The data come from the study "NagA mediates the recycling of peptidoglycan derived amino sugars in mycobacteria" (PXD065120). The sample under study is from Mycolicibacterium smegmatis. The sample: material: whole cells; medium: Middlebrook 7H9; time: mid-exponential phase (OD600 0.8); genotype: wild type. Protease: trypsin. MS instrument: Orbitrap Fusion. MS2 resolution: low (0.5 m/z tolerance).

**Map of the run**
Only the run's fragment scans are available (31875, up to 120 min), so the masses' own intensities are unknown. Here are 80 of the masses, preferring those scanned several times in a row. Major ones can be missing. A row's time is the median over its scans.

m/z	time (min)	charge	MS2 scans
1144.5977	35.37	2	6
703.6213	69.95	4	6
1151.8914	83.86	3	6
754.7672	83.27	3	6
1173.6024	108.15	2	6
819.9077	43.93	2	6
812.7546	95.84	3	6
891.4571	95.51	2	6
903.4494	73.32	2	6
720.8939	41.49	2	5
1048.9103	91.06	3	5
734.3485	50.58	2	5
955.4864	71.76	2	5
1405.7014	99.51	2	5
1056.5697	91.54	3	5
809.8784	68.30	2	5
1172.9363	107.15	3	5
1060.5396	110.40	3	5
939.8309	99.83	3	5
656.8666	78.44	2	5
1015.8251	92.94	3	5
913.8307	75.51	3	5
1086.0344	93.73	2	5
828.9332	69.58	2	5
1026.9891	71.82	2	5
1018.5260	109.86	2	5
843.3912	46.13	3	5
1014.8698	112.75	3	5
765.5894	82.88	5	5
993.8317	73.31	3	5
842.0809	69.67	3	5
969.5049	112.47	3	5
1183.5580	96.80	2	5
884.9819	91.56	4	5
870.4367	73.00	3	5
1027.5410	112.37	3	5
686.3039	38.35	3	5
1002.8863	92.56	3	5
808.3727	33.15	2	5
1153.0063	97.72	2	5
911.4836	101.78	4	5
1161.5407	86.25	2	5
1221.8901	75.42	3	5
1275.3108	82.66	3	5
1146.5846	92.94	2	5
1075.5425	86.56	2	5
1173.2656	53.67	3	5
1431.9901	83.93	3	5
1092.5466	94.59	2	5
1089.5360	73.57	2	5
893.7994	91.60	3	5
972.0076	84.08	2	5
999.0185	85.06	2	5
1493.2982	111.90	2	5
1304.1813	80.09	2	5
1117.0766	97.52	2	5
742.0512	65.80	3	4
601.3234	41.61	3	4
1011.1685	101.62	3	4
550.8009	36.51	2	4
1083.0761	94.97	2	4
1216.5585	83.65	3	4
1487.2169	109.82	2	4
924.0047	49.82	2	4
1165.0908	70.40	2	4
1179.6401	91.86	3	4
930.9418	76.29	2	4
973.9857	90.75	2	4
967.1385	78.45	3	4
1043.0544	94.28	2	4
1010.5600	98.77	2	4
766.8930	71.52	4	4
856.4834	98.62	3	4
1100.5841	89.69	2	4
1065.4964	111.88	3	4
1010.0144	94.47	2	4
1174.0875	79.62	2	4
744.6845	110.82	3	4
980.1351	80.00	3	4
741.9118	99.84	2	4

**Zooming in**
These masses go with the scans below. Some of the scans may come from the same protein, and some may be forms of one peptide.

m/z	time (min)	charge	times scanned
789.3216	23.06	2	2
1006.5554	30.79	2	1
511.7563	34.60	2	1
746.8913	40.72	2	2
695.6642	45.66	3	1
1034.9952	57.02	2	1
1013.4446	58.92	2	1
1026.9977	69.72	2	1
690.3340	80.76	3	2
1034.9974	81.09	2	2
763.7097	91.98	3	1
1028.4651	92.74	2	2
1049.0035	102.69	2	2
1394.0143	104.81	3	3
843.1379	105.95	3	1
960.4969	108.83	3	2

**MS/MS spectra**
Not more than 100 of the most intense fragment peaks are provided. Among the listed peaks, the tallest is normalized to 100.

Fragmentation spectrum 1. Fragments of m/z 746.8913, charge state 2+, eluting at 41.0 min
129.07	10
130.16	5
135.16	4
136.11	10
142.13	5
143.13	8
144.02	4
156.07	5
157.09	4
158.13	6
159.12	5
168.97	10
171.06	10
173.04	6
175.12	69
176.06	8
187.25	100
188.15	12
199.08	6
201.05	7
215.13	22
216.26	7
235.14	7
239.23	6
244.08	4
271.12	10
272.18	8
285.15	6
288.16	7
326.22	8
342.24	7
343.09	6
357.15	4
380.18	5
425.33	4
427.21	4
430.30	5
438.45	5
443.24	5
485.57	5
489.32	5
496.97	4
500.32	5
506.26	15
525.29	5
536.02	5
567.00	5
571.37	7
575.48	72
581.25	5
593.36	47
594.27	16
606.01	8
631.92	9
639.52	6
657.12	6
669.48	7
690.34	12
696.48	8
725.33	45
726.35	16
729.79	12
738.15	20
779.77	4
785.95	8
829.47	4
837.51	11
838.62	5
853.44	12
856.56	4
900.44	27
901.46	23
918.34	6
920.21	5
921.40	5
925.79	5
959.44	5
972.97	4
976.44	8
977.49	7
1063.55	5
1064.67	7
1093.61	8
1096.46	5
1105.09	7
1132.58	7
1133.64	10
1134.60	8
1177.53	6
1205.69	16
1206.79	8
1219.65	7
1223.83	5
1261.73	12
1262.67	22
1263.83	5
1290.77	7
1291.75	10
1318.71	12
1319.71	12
Top hit: TIEGVREDYAALR
Probability: 99%
From: Leucine--tRNA ligase (leuS, A0R7H5)
Peak labels: 136.11 [imm Y] | 158.13 [y1-NH3] | 175.12 [y1] | 187.25 [a2] | 215.13 [b2] | 271.12 [y2-NH3] | 288.16 [y2] | 326.22 [b3-H2O] | 342.24 [y3-NH3] | 430.30 [y4] | 500.32 [b5] | 575.48 [y10 2+] | 593.36 [y5] | 594.27 [y5 isotope] | 690.34 [y6-H2O] | 738.15 [precursor-H2O 2+] | 837.51 [y7] | 838.62 [y7 isotope] | 900.44 [b8] | 1063.55 [b9] | 1132.58 [y10-NH3] | 1134.60 [b10] | 1205.69 [b11] | 1206.79 [b11 isotope] | 1261.73 [y11-NH3] | 1318.71 [b12] | 1319.71 [b12 isotope]

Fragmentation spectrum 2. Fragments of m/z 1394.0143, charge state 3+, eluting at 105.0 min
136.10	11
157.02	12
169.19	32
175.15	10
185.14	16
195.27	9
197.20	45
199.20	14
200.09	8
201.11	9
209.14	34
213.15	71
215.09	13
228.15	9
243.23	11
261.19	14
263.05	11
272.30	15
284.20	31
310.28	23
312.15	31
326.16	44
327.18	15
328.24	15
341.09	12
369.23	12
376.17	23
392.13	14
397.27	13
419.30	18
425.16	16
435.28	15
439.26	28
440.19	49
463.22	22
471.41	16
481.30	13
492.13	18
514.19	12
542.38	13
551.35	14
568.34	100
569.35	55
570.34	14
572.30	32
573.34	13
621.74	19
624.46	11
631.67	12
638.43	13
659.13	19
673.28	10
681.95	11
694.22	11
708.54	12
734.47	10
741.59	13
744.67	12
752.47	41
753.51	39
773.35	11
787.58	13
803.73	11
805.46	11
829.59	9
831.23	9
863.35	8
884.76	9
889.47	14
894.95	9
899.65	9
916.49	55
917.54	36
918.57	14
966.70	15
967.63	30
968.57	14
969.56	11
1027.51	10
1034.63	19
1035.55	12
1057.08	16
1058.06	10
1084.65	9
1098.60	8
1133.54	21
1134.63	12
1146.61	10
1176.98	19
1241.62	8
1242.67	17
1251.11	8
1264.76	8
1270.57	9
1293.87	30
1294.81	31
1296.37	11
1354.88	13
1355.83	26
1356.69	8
Top hit: AHPLPESALPVELPDVPDYSPVLFDPDDADSEPSPPLNK
Probability: 90%
From: Leucine--tRNA ligase (leuS, A0R7H5)
Peak labels: 136.10 [imm Y] | 209.14 [b2] | 261.19 [y2] | 419.30 [b4] | 471.41 [y4] | 542.38 [y10 2+] | 551.35 [y5-NH3] | 568.34 [y5] | 734.47 [y7-H2O] | 741.59 [y14 2+] | 752.47 [y7] | 916.49 [b9] | 917.54 [b9 isotope] | 1241.62 [b12] | 1354.88 [b13]

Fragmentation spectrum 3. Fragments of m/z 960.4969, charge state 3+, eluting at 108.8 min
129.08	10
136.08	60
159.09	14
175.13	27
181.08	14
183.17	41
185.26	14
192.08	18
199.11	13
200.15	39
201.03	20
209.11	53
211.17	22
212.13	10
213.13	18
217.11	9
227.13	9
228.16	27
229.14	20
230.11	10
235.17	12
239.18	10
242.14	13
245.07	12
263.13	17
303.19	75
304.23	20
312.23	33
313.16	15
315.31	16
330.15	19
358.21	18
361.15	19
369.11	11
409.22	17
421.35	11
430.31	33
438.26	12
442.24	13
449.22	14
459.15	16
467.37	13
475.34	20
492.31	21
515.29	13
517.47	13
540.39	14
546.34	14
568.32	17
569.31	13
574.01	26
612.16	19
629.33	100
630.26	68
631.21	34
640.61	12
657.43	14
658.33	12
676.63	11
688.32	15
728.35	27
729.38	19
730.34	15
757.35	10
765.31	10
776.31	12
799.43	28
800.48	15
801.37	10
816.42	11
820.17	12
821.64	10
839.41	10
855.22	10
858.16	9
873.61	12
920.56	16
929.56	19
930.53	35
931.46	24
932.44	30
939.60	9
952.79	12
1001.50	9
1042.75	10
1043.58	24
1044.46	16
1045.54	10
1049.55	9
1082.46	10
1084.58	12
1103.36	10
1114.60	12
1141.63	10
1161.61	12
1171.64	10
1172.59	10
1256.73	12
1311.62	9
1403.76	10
Top hit: QVPIFIADYVLAGYGTGAIMAVPGGDQR
Probability: 90%
From: Leucine--tRNA ligase (leuS, A0R7H5)
Peak labels: 136.08 [imm Y] | 175.13 [y1] | 200.15 [a2] | 211.17 [b2-NH3] | 228.16 [b2] | 303.19 [y2] | 315.31 [y6 2+] | 438.26 [b4] | 475.34 [y4] | 515.29 [y5-NH3] | 568.32 [b5-NH3] | 629.33 [y6] | 728.35 [y7] | 799.43 [y8] | 800.48 [y8 isotope] | 855.22 [b16 2+] | 930.53 [y9] | 931.46 [y9 isotope] | 1043.58 [y10] | 1044.46 [y10 isotope] | 1114.60 [y11] | 1171.64 [y12] | 1172.59 [y12 isotope]

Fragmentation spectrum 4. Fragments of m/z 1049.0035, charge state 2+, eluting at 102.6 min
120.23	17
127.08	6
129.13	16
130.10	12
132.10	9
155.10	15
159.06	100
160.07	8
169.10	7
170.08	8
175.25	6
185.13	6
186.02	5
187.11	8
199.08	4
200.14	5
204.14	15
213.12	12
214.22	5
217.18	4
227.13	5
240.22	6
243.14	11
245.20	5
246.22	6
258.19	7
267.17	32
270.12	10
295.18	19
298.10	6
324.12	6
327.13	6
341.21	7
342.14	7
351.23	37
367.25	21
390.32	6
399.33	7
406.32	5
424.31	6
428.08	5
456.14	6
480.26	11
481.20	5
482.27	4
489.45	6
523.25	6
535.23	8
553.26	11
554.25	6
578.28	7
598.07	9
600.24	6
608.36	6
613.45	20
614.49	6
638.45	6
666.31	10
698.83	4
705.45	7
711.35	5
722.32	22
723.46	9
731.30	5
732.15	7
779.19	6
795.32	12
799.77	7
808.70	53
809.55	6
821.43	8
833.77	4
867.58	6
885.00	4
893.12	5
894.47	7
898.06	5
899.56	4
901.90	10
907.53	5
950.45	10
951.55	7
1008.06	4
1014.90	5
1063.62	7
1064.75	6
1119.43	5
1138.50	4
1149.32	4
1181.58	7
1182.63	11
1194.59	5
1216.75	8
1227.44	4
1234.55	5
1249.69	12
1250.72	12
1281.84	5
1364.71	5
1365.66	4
Top hit: FFWPGPDGEIEVNQEFGK selected as M+1
Probability: 90%
From: Leucine--tRNA ligase (leuS, A0R7H5)
Peak labels: 129.13 [y1-H2O] | 159.06 [imm W] | 187.11 [y2-NH3] | 204.14 [y2] | 267.17 [a2] | 295.18 [b2] | 351.23 [y3] | 480.26 [y4] | 578.28 [b4] | 608.36 [y5] | 722.32 [y6] | 723.46 [y6 isotope] | 808.70 [y15 2+] | 821.43 [y7] | 901.90 [y16 2+] | 950.45 [y8] | 951.55 [y8 isotope] | 1063.62 [y9] | 1249.69 [y11] | 1364.71 [y12] | 1365.66 [y12 isotope]

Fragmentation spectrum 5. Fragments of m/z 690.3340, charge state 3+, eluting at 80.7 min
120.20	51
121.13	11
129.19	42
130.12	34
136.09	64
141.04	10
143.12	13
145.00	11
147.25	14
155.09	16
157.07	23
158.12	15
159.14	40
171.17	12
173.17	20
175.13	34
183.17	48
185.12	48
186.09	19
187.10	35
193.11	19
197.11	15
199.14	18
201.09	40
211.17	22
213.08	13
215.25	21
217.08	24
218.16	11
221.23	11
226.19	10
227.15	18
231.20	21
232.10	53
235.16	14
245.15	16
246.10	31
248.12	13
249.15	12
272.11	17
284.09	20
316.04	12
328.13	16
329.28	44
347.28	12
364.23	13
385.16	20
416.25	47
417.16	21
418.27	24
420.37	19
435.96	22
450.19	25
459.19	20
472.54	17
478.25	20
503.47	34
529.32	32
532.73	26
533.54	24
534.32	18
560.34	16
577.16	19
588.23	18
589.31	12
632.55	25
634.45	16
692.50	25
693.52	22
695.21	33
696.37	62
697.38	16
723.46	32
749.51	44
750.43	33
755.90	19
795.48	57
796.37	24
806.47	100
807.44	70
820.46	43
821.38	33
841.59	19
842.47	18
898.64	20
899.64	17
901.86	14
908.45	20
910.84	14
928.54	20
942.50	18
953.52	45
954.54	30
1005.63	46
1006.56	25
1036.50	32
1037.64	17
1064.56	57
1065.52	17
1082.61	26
Top hit: QRYWGEPFPIVYDADGR
Probability: 99%
From: Leucine--tRNA ligase (leuS, A0R7H5)
Peak labels: 120.20 [imm F] | 136.09 [imm Y] | 143.12 [b2 2+] | 159.14 [imm W] | 175.13 [y1] | 232.10 [y2] | 347.28 [y3] | 418.27 [y4] | 420.37 [a3] | 503.47 [y9 2+] | 532.73 [b8 2+] | 577.16 [y10 2+] | 634.45 [b4] | 696.37 [y6] | 697.38 [y6 isotope] | 795.48 [y7] | 796.37 [y7 isotope] | 820.46 [b6] | 908.45 [y8] | 1005.63 [y9] | 1006.56 [y9 isotope] | 1064.56 [b8] | 1065.52 [b8 isotope]

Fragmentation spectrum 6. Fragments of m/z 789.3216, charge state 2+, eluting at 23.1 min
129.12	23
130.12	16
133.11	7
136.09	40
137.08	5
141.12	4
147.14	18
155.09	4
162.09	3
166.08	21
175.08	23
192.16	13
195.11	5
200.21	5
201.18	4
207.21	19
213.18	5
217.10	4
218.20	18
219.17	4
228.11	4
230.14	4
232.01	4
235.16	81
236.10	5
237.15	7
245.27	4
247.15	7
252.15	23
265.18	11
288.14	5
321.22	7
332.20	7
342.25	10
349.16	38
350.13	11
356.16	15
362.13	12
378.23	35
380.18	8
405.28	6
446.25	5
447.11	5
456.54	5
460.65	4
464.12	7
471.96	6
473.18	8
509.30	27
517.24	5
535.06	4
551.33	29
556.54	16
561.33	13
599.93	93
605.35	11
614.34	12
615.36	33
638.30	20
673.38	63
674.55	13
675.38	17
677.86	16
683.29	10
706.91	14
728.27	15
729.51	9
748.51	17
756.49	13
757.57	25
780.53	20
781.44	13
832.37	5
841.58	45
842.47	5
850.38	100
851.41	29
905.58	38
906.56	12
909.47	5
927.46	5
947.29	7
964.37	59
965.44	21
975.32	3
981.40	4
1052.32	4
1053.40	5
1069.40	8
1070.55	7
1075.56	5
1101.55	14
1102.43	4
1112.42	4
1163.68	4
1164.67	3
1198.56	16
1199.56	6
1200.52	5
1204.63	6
Top hit: YTDPHNPDEMC(+57.02)AK
Probability: 99%
From: Leucine--tRNA ligase (leuS, A0R7H5)
Peak labels: 129.12 [y1-H2O] | 147.14 [y1] | 200.21 [y2-H2O] | 218.20 [y2] | 237.15 [a2] | 247.15 [b2-H2O] | 265.18 [b2] | 362.13 [b3-H2O] | 378.23 [y3] | 380.18 [b3] | 509.30 [y4] | 551.33 [y9 2+] | 599.93 [y10 2+] | 614.34 [b5] | 638.30 [y5] | 728.27 [b6] | 780.53 [precursor-H2O 2+] | 832.37 [y7-H2O] | 850.38 [y7] | 851.41 [y7 isotope] | 964.37 [y8] | 965.44 [y8 isotope] | 1069.40 [b9] | 1070.55 [b9 isotope] | 1101.55 [y9] | 1102.43 [y9 isotope] | 1198.56 [y10] | 1199.56 [y10 isotope] | 1200.52 [b10]

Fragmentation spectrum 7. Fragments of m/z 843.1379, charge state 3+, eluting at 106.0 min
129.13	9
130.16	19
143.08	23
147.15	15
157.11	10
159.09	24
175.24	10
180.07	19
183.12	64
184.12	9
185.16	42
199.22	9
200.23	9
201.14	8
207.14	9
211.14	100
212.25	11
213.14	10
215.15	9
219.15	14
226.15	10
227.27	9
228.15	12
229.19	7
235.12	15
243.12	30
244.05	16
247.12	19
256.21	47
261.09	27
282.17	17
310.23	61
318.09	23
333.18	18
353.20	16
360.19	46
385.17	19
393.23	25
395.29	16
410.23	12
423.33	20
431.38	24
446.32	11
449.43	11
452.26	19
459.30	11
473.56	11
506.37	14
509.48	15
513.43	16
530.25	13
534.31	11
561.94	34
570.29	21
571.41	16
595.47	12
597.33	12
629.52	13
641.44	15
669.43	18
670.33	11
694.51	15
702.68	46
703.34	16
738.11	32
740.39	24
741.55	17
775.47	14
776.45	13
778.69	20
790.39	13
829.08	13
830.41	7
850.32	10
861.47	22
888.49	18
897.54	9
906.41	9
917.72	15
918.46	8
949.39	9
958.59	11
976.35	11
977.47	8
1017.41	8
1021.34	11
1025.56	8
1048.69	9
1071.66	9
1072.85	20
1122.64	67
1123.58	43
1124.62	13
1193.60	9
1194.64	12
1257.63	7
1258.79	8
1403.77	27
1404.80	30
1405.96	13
Top hit: AAIEPLVLM(+15.99)VAPLAPHLAEELWK
Probability: 99%
From: Leucine--tRNA ligase (leuS, A0R7H5)
Peak labels: 143.08 [b2] | 147.15 [y1] | 159.09 [imm W] | 228.15 [a3] | 256.21 [b3] | 333.18 [y2] | 385.17 [b4] | 446.32 [y3] | 513.43 [y8 2+] | 561.94 [y9 2+] | 595.47 [b6] | 694.51 [b7] | 702.68 [y12 2+] | 703.34 [b14 2+] | 738.11 [y13 2+] | 775.47 [y6] | 888.49 [y7] | 917.72 [y16 2+] | 1025.56 [y8] | 1122.64 [y9] | 1123.58 [y9 isotope] | 1193.60 [y10] | 1403.77 [y12]

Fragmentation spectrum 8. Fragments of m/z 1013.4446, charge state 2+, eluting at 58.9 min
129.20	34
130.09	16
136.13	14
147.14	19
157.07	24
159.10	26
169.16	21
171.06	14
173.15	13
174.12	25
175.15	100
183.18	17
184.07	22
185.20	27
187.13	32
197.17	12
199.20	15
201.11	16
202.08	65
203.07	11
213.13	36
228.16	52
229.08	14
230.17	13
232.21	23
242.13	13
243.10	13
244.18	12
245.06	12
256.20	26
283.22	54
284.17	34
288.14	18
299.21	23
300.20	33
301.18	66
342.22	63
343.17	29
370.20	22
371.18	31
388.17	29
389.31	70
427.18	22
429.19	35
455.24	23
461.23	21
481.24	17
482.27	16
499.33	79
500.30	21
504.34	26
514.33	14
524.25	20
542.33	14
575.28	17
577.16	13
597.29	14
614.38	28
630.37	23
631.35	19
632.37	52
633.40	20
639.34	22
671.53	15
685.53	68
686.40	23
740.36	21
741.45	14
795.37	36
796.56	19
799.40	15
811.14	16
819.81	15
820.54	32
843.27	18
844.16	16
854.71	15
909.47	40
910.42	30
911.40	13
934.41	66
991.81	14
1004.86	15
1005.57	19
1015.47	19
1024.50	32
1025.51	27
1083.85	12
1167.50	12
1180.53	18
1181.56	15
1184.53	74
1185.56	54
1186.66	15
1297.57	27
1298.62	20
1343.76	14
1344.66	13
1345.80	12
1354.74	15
Top hit: NSVSPDEIC(+57.02)DNYGADTLR
Probability: 99%
From: Leucine--tRNA ligase (leuS, A0R7H5)
Peak labels: 136.13 [imm Y] | 174.12 [a2] | 175.15 [y1] | 184.07 [b2-H2O] | 202.08 [b2] | 283.22 [b3-H2O] | 288.14 [y2] | 301.18 [b3] | 370.20 [b4-H2O] | 371.18 [b4-NH3] | 388.17 [b4] | 389.31 [y3] | 504.34 [y4] | 575.28 [y5] | 614.38 [y6-H2O] | 632.37 [y6] | 633.40 [y6 isotope] | 795.37 [y7] | 796.56 [y7 isotope] | 909.47 [y8] | 910.42 [y8 isotope] | 1024.50 [y9] | 1167.50 [y10-NH3] | 1184.53 [y10] | 1185.56 [y10 isotope] | 1297.57 [y11] | 1298.62 [y11 isotope]

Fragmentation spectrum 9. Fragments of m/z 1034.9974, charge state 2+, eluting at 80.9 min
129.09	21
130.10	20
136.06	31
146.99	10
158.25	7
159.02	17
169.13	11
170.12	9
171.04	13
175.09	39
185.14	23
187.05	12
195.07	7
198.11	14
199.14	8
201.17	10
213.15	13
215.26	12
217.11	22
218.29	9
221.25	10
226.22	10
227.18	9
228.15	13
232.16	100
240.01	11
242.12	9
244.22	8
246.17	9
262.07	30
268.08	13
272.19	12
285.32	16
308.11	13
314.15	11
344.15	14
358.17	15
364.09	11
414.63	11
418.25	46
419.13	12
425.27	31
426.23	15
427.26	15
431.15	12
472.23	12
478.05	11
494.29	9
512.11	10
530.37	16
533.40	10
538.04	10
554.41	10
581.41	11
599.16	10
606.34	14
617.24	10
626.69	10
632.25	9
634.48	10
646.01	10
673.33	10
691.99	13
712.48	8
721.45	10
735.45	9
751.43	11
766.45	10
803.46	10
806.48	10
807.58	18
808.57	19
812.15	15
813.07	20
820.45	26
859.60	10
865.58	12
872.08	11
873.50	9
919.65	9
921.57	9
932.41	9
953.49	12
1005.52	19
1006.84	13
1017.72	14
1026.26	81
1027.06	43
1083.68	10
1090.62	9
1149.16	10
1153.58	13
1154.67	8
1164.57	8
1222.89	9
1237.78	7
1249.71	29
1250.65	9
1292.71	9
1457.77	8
Same neutral mass as scan 5, at another charge and at about the same time. Shared peaks include that scan's b4, b6, y1, y2, y4 and y9.
Top hit: QRYWGEPFPIVYDADGR
Probability: 99%
From: Leucine--tRNA ligase (leuS, A0R7H5)
Peak labels: 136.06 [imm Y] | 158.25 [y1-NH3] | 159.02 [imm W] | 175.09 [y1] | 232.16 [y2] | 285.32 [b2] | 418.25 [y4] | 419.13 [y4 isotope] | 431.15 [b3-NH3] | 533.40 [y5] | 606.34 [a4] | 617.24 [b4-NH3] | 634.48 [b4] | 673.33 [b5-H2O] | 803.46 [b6-NH3] | 820.45 [b6] | 1005.52 [y9] | 1026.26 [precursor-H2O 2+] | 1249.71 [y11] | 1250.65 [y11 isotope]

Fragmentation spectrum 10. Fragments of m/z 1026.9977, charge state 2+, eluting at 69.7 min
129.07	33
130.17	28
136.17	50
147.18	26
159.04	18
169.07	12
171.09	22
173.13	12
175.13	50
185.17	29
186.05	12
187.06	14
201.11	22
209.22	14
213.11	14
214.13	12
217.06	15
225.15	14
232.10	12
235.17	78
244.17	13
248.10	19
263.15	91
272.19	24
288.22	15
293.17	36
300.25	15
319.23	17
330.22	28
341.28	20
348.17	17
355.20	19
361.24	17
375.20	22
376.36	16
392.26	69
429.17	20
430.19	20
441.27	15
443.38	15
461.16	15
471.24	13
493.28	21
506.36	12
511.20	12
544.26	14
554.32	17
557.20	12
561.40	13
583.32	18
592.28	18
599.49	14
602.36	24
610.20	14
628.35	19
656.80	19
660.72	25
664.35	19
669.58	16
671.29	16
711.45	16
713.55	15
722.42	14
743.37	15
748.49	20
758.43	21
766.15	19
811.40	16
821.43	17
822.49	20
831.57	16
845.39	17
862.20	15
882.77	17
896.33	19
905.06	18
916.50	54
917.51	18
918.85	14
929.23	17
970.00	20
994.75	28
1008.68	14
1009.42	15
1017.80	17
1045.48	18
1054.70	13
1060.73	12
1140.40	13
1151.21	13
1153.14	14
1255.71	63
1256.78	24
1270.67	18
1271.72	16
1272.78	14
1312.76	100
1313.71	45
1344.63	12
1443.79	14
Top hit: VYEMSMGPLEASRPWATK
Probability: 99%
From: Leucine--tRNA ligase (leuS, A0R7H5)
Peak labels: 129.07 [y1-H2O] | 136.17 [imm Y] | 147.18 [y1] | 159.04 [imm W] | 235.17 [a2] | 248.10 [y2] | 263.15 [b2] | 319.23 [y3] | 392.26 [b3] | 592.28 [b5-H2O] | 602.36 [y5] | 610.20 [b5] | 628.35 [y11 2+] | 722.42 [y13 2+] | 758.43 [y6] | 831.57 [y15 2+] | 845.39 [y7] | 916.50 [y8] | 917.51 [y8 isotope] | 1045.48 [y9] | 1255.71 [y11] | 1256.78 [y11 isotope] | 1312.76 [y12] | 1313.71 [y12 isotope] | 1443.79 [y13]

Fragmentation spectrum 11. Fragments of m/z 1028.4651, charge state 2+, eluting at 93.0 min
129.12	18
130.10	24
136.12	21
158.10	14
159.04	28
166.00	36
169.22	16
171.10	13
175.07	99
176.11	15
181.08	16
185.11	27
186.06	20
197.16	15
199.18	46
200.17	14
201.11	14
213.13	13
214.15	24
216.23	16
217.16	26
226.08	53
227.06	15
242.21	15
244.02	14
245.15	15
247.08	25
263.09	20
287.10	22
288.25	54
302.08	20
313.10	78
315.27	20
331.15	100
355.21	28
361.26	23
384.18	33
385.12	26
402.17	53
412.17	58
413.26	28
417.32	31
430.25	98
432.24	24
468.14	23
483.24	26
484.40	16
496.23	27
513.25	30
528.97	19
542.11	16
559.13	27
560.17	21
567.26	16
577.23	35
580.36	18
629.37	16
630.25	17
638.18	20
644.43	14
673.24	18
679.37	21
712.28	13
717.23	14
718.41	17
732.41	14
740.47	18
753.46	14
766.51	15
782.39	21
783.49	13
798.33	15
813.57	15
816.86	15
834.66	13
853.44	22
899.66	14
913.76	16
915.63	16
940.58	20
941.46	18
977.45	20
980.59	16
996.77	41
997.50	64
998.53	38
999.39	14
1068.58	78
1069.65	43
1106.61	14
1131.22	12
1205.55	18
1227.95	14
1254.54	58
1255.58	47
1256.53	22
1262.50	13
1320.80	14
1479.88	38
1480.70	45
Top hit: DTNVM(+15.99)PQWAGSSWYELR
Probability: 99%
From: Leucine--tRNA ligase (leuS, A0R7H5)
Peak labels: 136.12 [imm Y] | 158.10 [y1-NH3] | 159.04 [imm W] | 175.07 [y1] | 199.18 [b2-H2O] | 217.16 [b2] | 288.25 [y2] | 313.10 [b3-H2O] | 331.15 [b3] | 412.17 [b4-H2O] | 417.32 [y3] | 430.25 [b4] | 577.23 [b5] | 580.36 [y4] | 740.47 [y12 2+] | 766.51 [y5] | 853.44 [y6] | 940.58 [y7] | 997.50 [y8] | 998.53 [y8 isotope] | 1068.58 [y9] | 1069.65 [y9 isotope] | 1254.54 [y10] | 1255.58 [y10 isotope] | 1479.88 [y12]

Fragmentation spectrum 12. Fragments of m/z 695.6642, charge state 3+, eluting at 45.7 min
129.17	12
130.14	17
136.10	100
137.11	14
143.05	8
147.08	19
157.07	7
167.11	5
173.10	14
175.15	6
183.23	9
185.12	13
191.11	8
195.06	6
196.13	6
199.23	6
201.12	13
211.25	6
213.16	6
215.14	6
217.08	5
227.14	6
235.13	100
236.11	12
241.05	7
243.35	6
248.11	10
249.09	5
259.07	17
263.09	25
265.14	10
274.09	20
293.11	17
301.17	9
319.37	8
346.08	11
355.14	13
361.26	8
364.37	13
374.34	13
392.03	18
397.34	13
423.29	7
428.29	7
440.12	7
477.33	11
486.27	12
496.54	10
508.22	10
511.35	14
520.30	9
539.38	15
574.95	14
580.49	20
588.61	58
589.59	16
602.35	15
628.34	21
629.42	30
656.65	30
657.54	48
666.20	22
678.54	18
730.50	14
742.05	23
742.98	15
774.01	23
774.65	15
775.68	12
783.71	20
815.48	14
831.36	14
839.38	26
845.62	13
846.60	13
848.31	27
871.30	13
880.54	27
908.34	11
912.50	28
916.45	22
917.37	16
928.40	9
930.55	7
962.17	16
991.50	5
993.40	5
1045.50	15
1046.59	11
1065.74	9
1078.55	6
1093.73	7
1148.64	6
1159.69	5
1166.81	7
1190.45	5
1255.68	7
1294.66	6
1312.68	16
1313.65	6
Relative to scan 10, the neutral mass is about 31.99 Da heavier. Recurring here: scan 10's y2, y5, y7, y8, y9, y11, y11 2+ and y12.
Top hit: VYEM(+15.99)SM(+15.99)GPLEASRPWATK
Probability: 99%
From: Leucine--tRNA ligase (leuS, A0R7H5)
Peak labels: 130.14 [y1-NH3] | 136.10 [imm Y] | 147.08 [y1] | 235.13 [a2] | 248.11 [y2] | 263.09 [b2] | 301.17 [y3-H2O] | 392.03 [b3] | 423.29 [y7 2+] | 539.38 [b4] | 602.35 [y5] | 628.34 [y11 2+] | 656.65 [y12 2+] | 730.50 [y13 2+] | 774.01 [y14 2+] | 845.62 [y7] | 916.45 [y8] | 917.37 [y8 isotope] | 993.40 [y17 2+] | 1045.50 [y9] | 1046.59 [y9 isotope] | 1255.68 [y11] | 1294.66 [y12-H2O] | 1312.68 [y12] | 1313.65 [y12 isotope]

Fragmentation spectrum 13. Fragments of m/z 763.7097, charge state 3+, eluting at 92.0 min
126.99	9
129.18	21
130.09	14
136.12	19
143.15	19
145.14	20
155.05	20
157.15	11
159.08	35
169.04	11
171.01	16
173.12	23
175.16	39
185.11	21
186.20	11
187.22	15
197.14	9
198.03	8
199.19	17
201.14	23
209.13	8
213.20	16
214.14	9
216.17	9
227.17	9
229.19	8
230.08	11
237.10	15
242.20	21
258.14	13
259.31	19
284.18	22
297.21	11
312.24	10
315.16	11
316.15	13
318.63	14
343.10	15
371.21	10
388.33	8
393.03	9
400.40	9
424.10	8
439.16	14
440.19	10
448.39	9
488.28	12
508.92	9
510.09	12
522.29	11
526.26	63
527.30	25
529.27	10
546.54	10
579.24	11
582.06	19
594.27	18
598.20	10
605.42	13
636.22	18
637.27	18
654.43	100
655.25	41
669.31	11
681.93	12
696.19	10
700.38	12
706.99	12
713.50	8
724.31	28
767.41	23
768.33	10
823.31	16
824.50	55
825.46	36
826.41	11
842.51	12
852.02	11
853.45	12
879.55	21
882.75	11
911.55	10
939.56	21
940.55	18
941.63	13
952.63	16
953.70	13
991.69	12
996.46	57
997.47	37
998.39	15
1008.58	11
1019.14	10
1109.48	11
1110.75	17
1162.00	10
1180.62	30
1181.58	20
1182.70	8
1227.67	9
Top hit: ATEWVHVELDLGDGLQSYTR
Probability: 99%
From: Leucine--tRNA ligase (leuS, A0R7H5)
Peak labels: 136.12 [imm Y] | 145.14 [a2] | 157.15 [y1-H2O] | 159.08 [imm W] | 173.12 [b2] | 175.16 [y1] | 258.14 [y2-H2O] | 284.18 [b3-H2O] | 439.16 [y3] | 488.28 [b4] | 526.26 [y4] | 527.30 [y4 isotope] | 654.43 [y5] | 655.25 [y5 isotope] | 669.31 [y12 2+] | 767.41 [y6] | 768.33 [y6 isotope] | 824.50 [y7] | 825.46 [y7 isotope] | 852.02 [y15 2+] | 882.75 [b16 2+] | 939.56 [y8] | 996.46 [y9] | 997.47 [y9 isotope] | 1109.48 [y19 2+ or y10] | 1180.62 [b10] | 1181.58 [b10 isotope]

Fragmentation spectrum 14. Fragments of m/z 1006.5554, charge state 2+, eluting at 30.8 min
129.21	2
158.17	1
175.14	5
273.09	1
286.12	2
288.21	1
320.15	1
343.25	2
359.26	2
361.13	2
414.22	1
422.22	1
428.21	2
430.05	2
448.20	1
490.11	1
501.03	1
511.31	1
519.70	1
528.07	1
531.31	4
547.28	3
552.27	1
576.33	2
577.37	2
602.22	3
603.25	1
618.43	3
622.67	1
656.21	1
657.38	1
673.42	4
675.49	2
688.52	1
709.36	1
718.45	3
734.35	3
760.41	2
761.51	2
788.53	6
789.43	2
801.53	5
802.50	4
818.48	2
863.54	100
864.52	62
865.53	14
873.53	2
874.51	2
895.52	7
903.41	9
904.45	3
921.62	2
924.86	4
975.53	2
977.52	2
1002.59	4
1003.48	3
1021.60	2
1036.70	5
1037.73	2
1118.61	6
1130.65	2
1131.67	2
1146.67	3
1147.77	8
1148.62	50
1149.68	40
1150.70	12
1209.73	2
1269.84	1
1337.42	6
Top hit: LLHRTIEGVREDYAALR
Probability: 90%
From: Leucine--tRNA ligase (leuS, A0R7H5)
Peak labels: 175.14 [y1] | 359.26 [y3] | 734.35 [b6] | 863.54 [b7] | 864.52 [b7 isotope] | 903.41 [b8-NH3] | 904.45 [b8-NH3 isotope] | 1002.59 [b9-NH3] | 1147.77 [a10]

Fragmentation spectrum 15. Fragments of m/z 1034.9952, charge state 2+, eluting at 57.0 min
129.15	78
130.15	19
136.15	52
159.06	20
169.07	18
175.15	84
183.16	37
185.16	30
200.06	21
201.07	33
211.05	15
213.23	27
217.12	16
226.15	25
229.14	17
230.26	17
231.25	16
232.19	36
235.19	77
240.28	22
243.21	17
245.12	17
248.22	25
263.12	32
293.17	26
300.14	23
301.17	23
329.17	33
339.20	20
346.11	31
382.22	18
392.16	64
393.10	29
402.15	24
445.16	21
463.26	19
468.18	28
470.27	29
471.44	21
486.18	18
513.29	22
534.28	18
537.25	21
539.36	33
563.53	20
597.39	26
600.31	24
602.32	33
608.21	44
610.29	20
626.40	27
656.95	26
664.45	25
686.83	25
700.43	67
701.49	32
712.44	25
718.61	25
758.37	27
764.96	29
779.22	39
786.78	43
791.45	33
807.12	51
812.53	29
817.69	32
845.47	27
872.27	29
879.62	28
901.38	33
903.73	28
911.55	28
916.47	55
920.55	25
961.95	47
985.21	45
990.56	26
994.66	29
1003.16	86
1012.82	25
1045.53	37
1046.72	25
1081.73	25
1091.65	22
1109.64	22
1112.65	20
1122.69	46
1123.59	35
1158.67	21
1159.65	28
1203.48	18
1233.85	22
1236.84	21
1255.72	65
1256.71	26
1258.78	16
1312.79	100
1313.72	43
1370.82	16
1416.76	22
Relative to scan 12, the neutral mass is about 15.99 Da lighter. Recurring here: that scan's y2, y5, y7, y8, y9, y11, y12 and y12 2+.
Top hit: VYEM(+15.99)SMGPLEASRPWATK
Probability: 90%
Could also be: VYEMSM(+15.99)GPLEASRPWATK, 5%
From: Leucine--tRNA ligase (leuS, A0R7H5)
Peak labels (best match): 129.15 [y1-H2O] | 136.15 [imm Y] | 159.06 [imm W] | 235.19 [a2] | 245.12 [b2-H2O] | 248.22 [y2] | 263.12 [b2] | 301.17 [y3-H2O] | 392.16 [b3] | 602.32 [y5] | 608.21 [b5-H2O] | 656.95 [y12 2+] | 758.37 [y6] | 845.47 [y7] | 911.55 [b16 2+ or b8] | 916.47 [y8] | 961.95 [b17 2+] | 1045.53 [y9] | 1046.72 [y9 isotope] | 1158.67 [y10] | 1255.72 [y11] | 1256.71 [y11 isotope] | 1312.79 [y12] | 1313.72 [y12 isotope]

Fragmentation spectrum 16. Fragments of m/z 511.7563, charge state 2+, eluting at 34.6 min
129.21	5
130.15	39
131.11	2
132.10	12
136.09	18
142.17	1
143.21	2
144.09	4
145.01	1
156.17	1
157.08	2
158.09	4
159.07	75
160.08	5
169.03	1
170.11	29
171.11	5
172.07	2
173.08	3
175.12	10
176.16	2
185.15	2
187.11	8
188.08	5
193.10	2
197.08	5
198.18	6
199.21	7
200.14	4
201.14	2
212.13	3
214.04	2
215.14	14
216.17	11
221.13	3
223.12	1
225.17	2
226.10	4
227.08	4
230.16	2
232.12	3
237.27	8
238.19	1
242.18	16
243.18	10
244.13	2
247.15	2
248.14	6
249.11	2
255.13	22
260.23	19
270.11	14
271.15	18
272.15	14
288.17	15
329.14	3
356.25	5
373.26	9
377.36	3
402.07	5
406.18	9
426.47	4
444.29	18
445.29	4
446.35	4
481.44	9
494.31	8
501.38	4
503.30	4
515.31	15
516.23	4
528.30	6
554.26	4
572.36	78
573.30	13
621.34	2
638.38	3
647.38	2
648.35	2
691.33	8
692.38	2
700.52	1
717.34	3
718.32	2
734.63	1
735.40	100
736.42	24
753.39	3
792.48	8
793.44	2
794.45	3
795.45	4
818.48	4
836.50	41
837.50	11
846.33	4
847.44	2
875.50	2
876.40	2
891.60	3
Top hit: WTYGAATPR
Probability: 99%
From: Leucine--tRNA ligase (leuS, A0R7H5)
Peak labels: 136.09 [imm Y] | 158.09 [y1-NH3] | 175.12 [y1] | 255.13 [y2-NH3] | 260.23 [a2] | 270.11 [b2-H2O] | 271.15 [b2-NH3] | 288.17 [b2] | 356.25 [y3-NH3] | 373.26 [y3] | 444.29 [y4] | 445.29 [y4 isotope] | 515.31 [y5] | 516.23 [y5 isotope] | 554.26 [y6-H2O] | 572.36 [y6] | 573.30 [y6 isotope] | 717.34 [y7-H2O] | 735.40 [y7] | 736.42 [y7 isotope] | 818.48 [y8-H2O] | 836.50 [y8] | 837.50 [y8 isotope]

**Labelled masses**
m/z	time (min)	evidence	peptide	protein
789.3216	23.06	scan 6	YTDPHNPDEMC(+57.02)AK	leuS
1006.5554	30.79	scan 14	LLHRTIEGVREDYAALR	leuS
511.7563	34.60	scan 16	WTYGAATPR	leuS
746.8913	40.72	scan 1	TIEGVREDYAALR	leuS
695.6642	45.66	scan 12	VYEM(+15.99)SM(+15.99)GPLEASRPWATK	leuS
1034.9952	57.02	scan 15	VYEM(+15.99)SMGPLEASRPWATK (site uncertain)	leuS
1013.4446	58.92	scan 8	NSVSPDEIC(+57.02)DNYGADTLR	leuS
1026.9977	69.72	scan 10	VYEMSMGPLEASRPWATK	leuS
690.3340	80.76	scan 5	QRYWGEPFPIVYDADGR	leuS
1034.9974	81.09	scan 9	QRYWGEPFPIVYDADGR	leuS
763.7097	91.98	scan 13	ATEWVHVELDLGDGLQSYTR	leuS
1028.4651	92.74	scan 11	DTNVM(+15.99)PQWAGSSWYELR	leuS
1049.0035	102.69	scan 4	FFWPGPDGEIEVNQEFGK selected as M+1	leuS
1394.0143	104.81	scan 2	AHPLPESALPVELPDVPDYSPVLFDPDDADSEPSPPLNK	leuS
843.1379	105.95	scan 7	AAIEPLVLM(+15.99)VAPLAPHLAEELWK	leuS
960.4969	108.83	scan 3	QVPIFIADYVLAGYGTGAIMAVPGGDQR	leuS

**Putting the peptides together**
- Scans 1, 2, 3, 4, 5, 6, 7, 8, 9, 10, 11, 12, 13, 14, 15 and 16: 13 peptides of Leucine--tRNA ligase (leuS, A0R7H5). These scans cover residues 359-367, 408-435, 511-616, 708-725, 732-767, 806-822 and 846-868 of its 953 residues.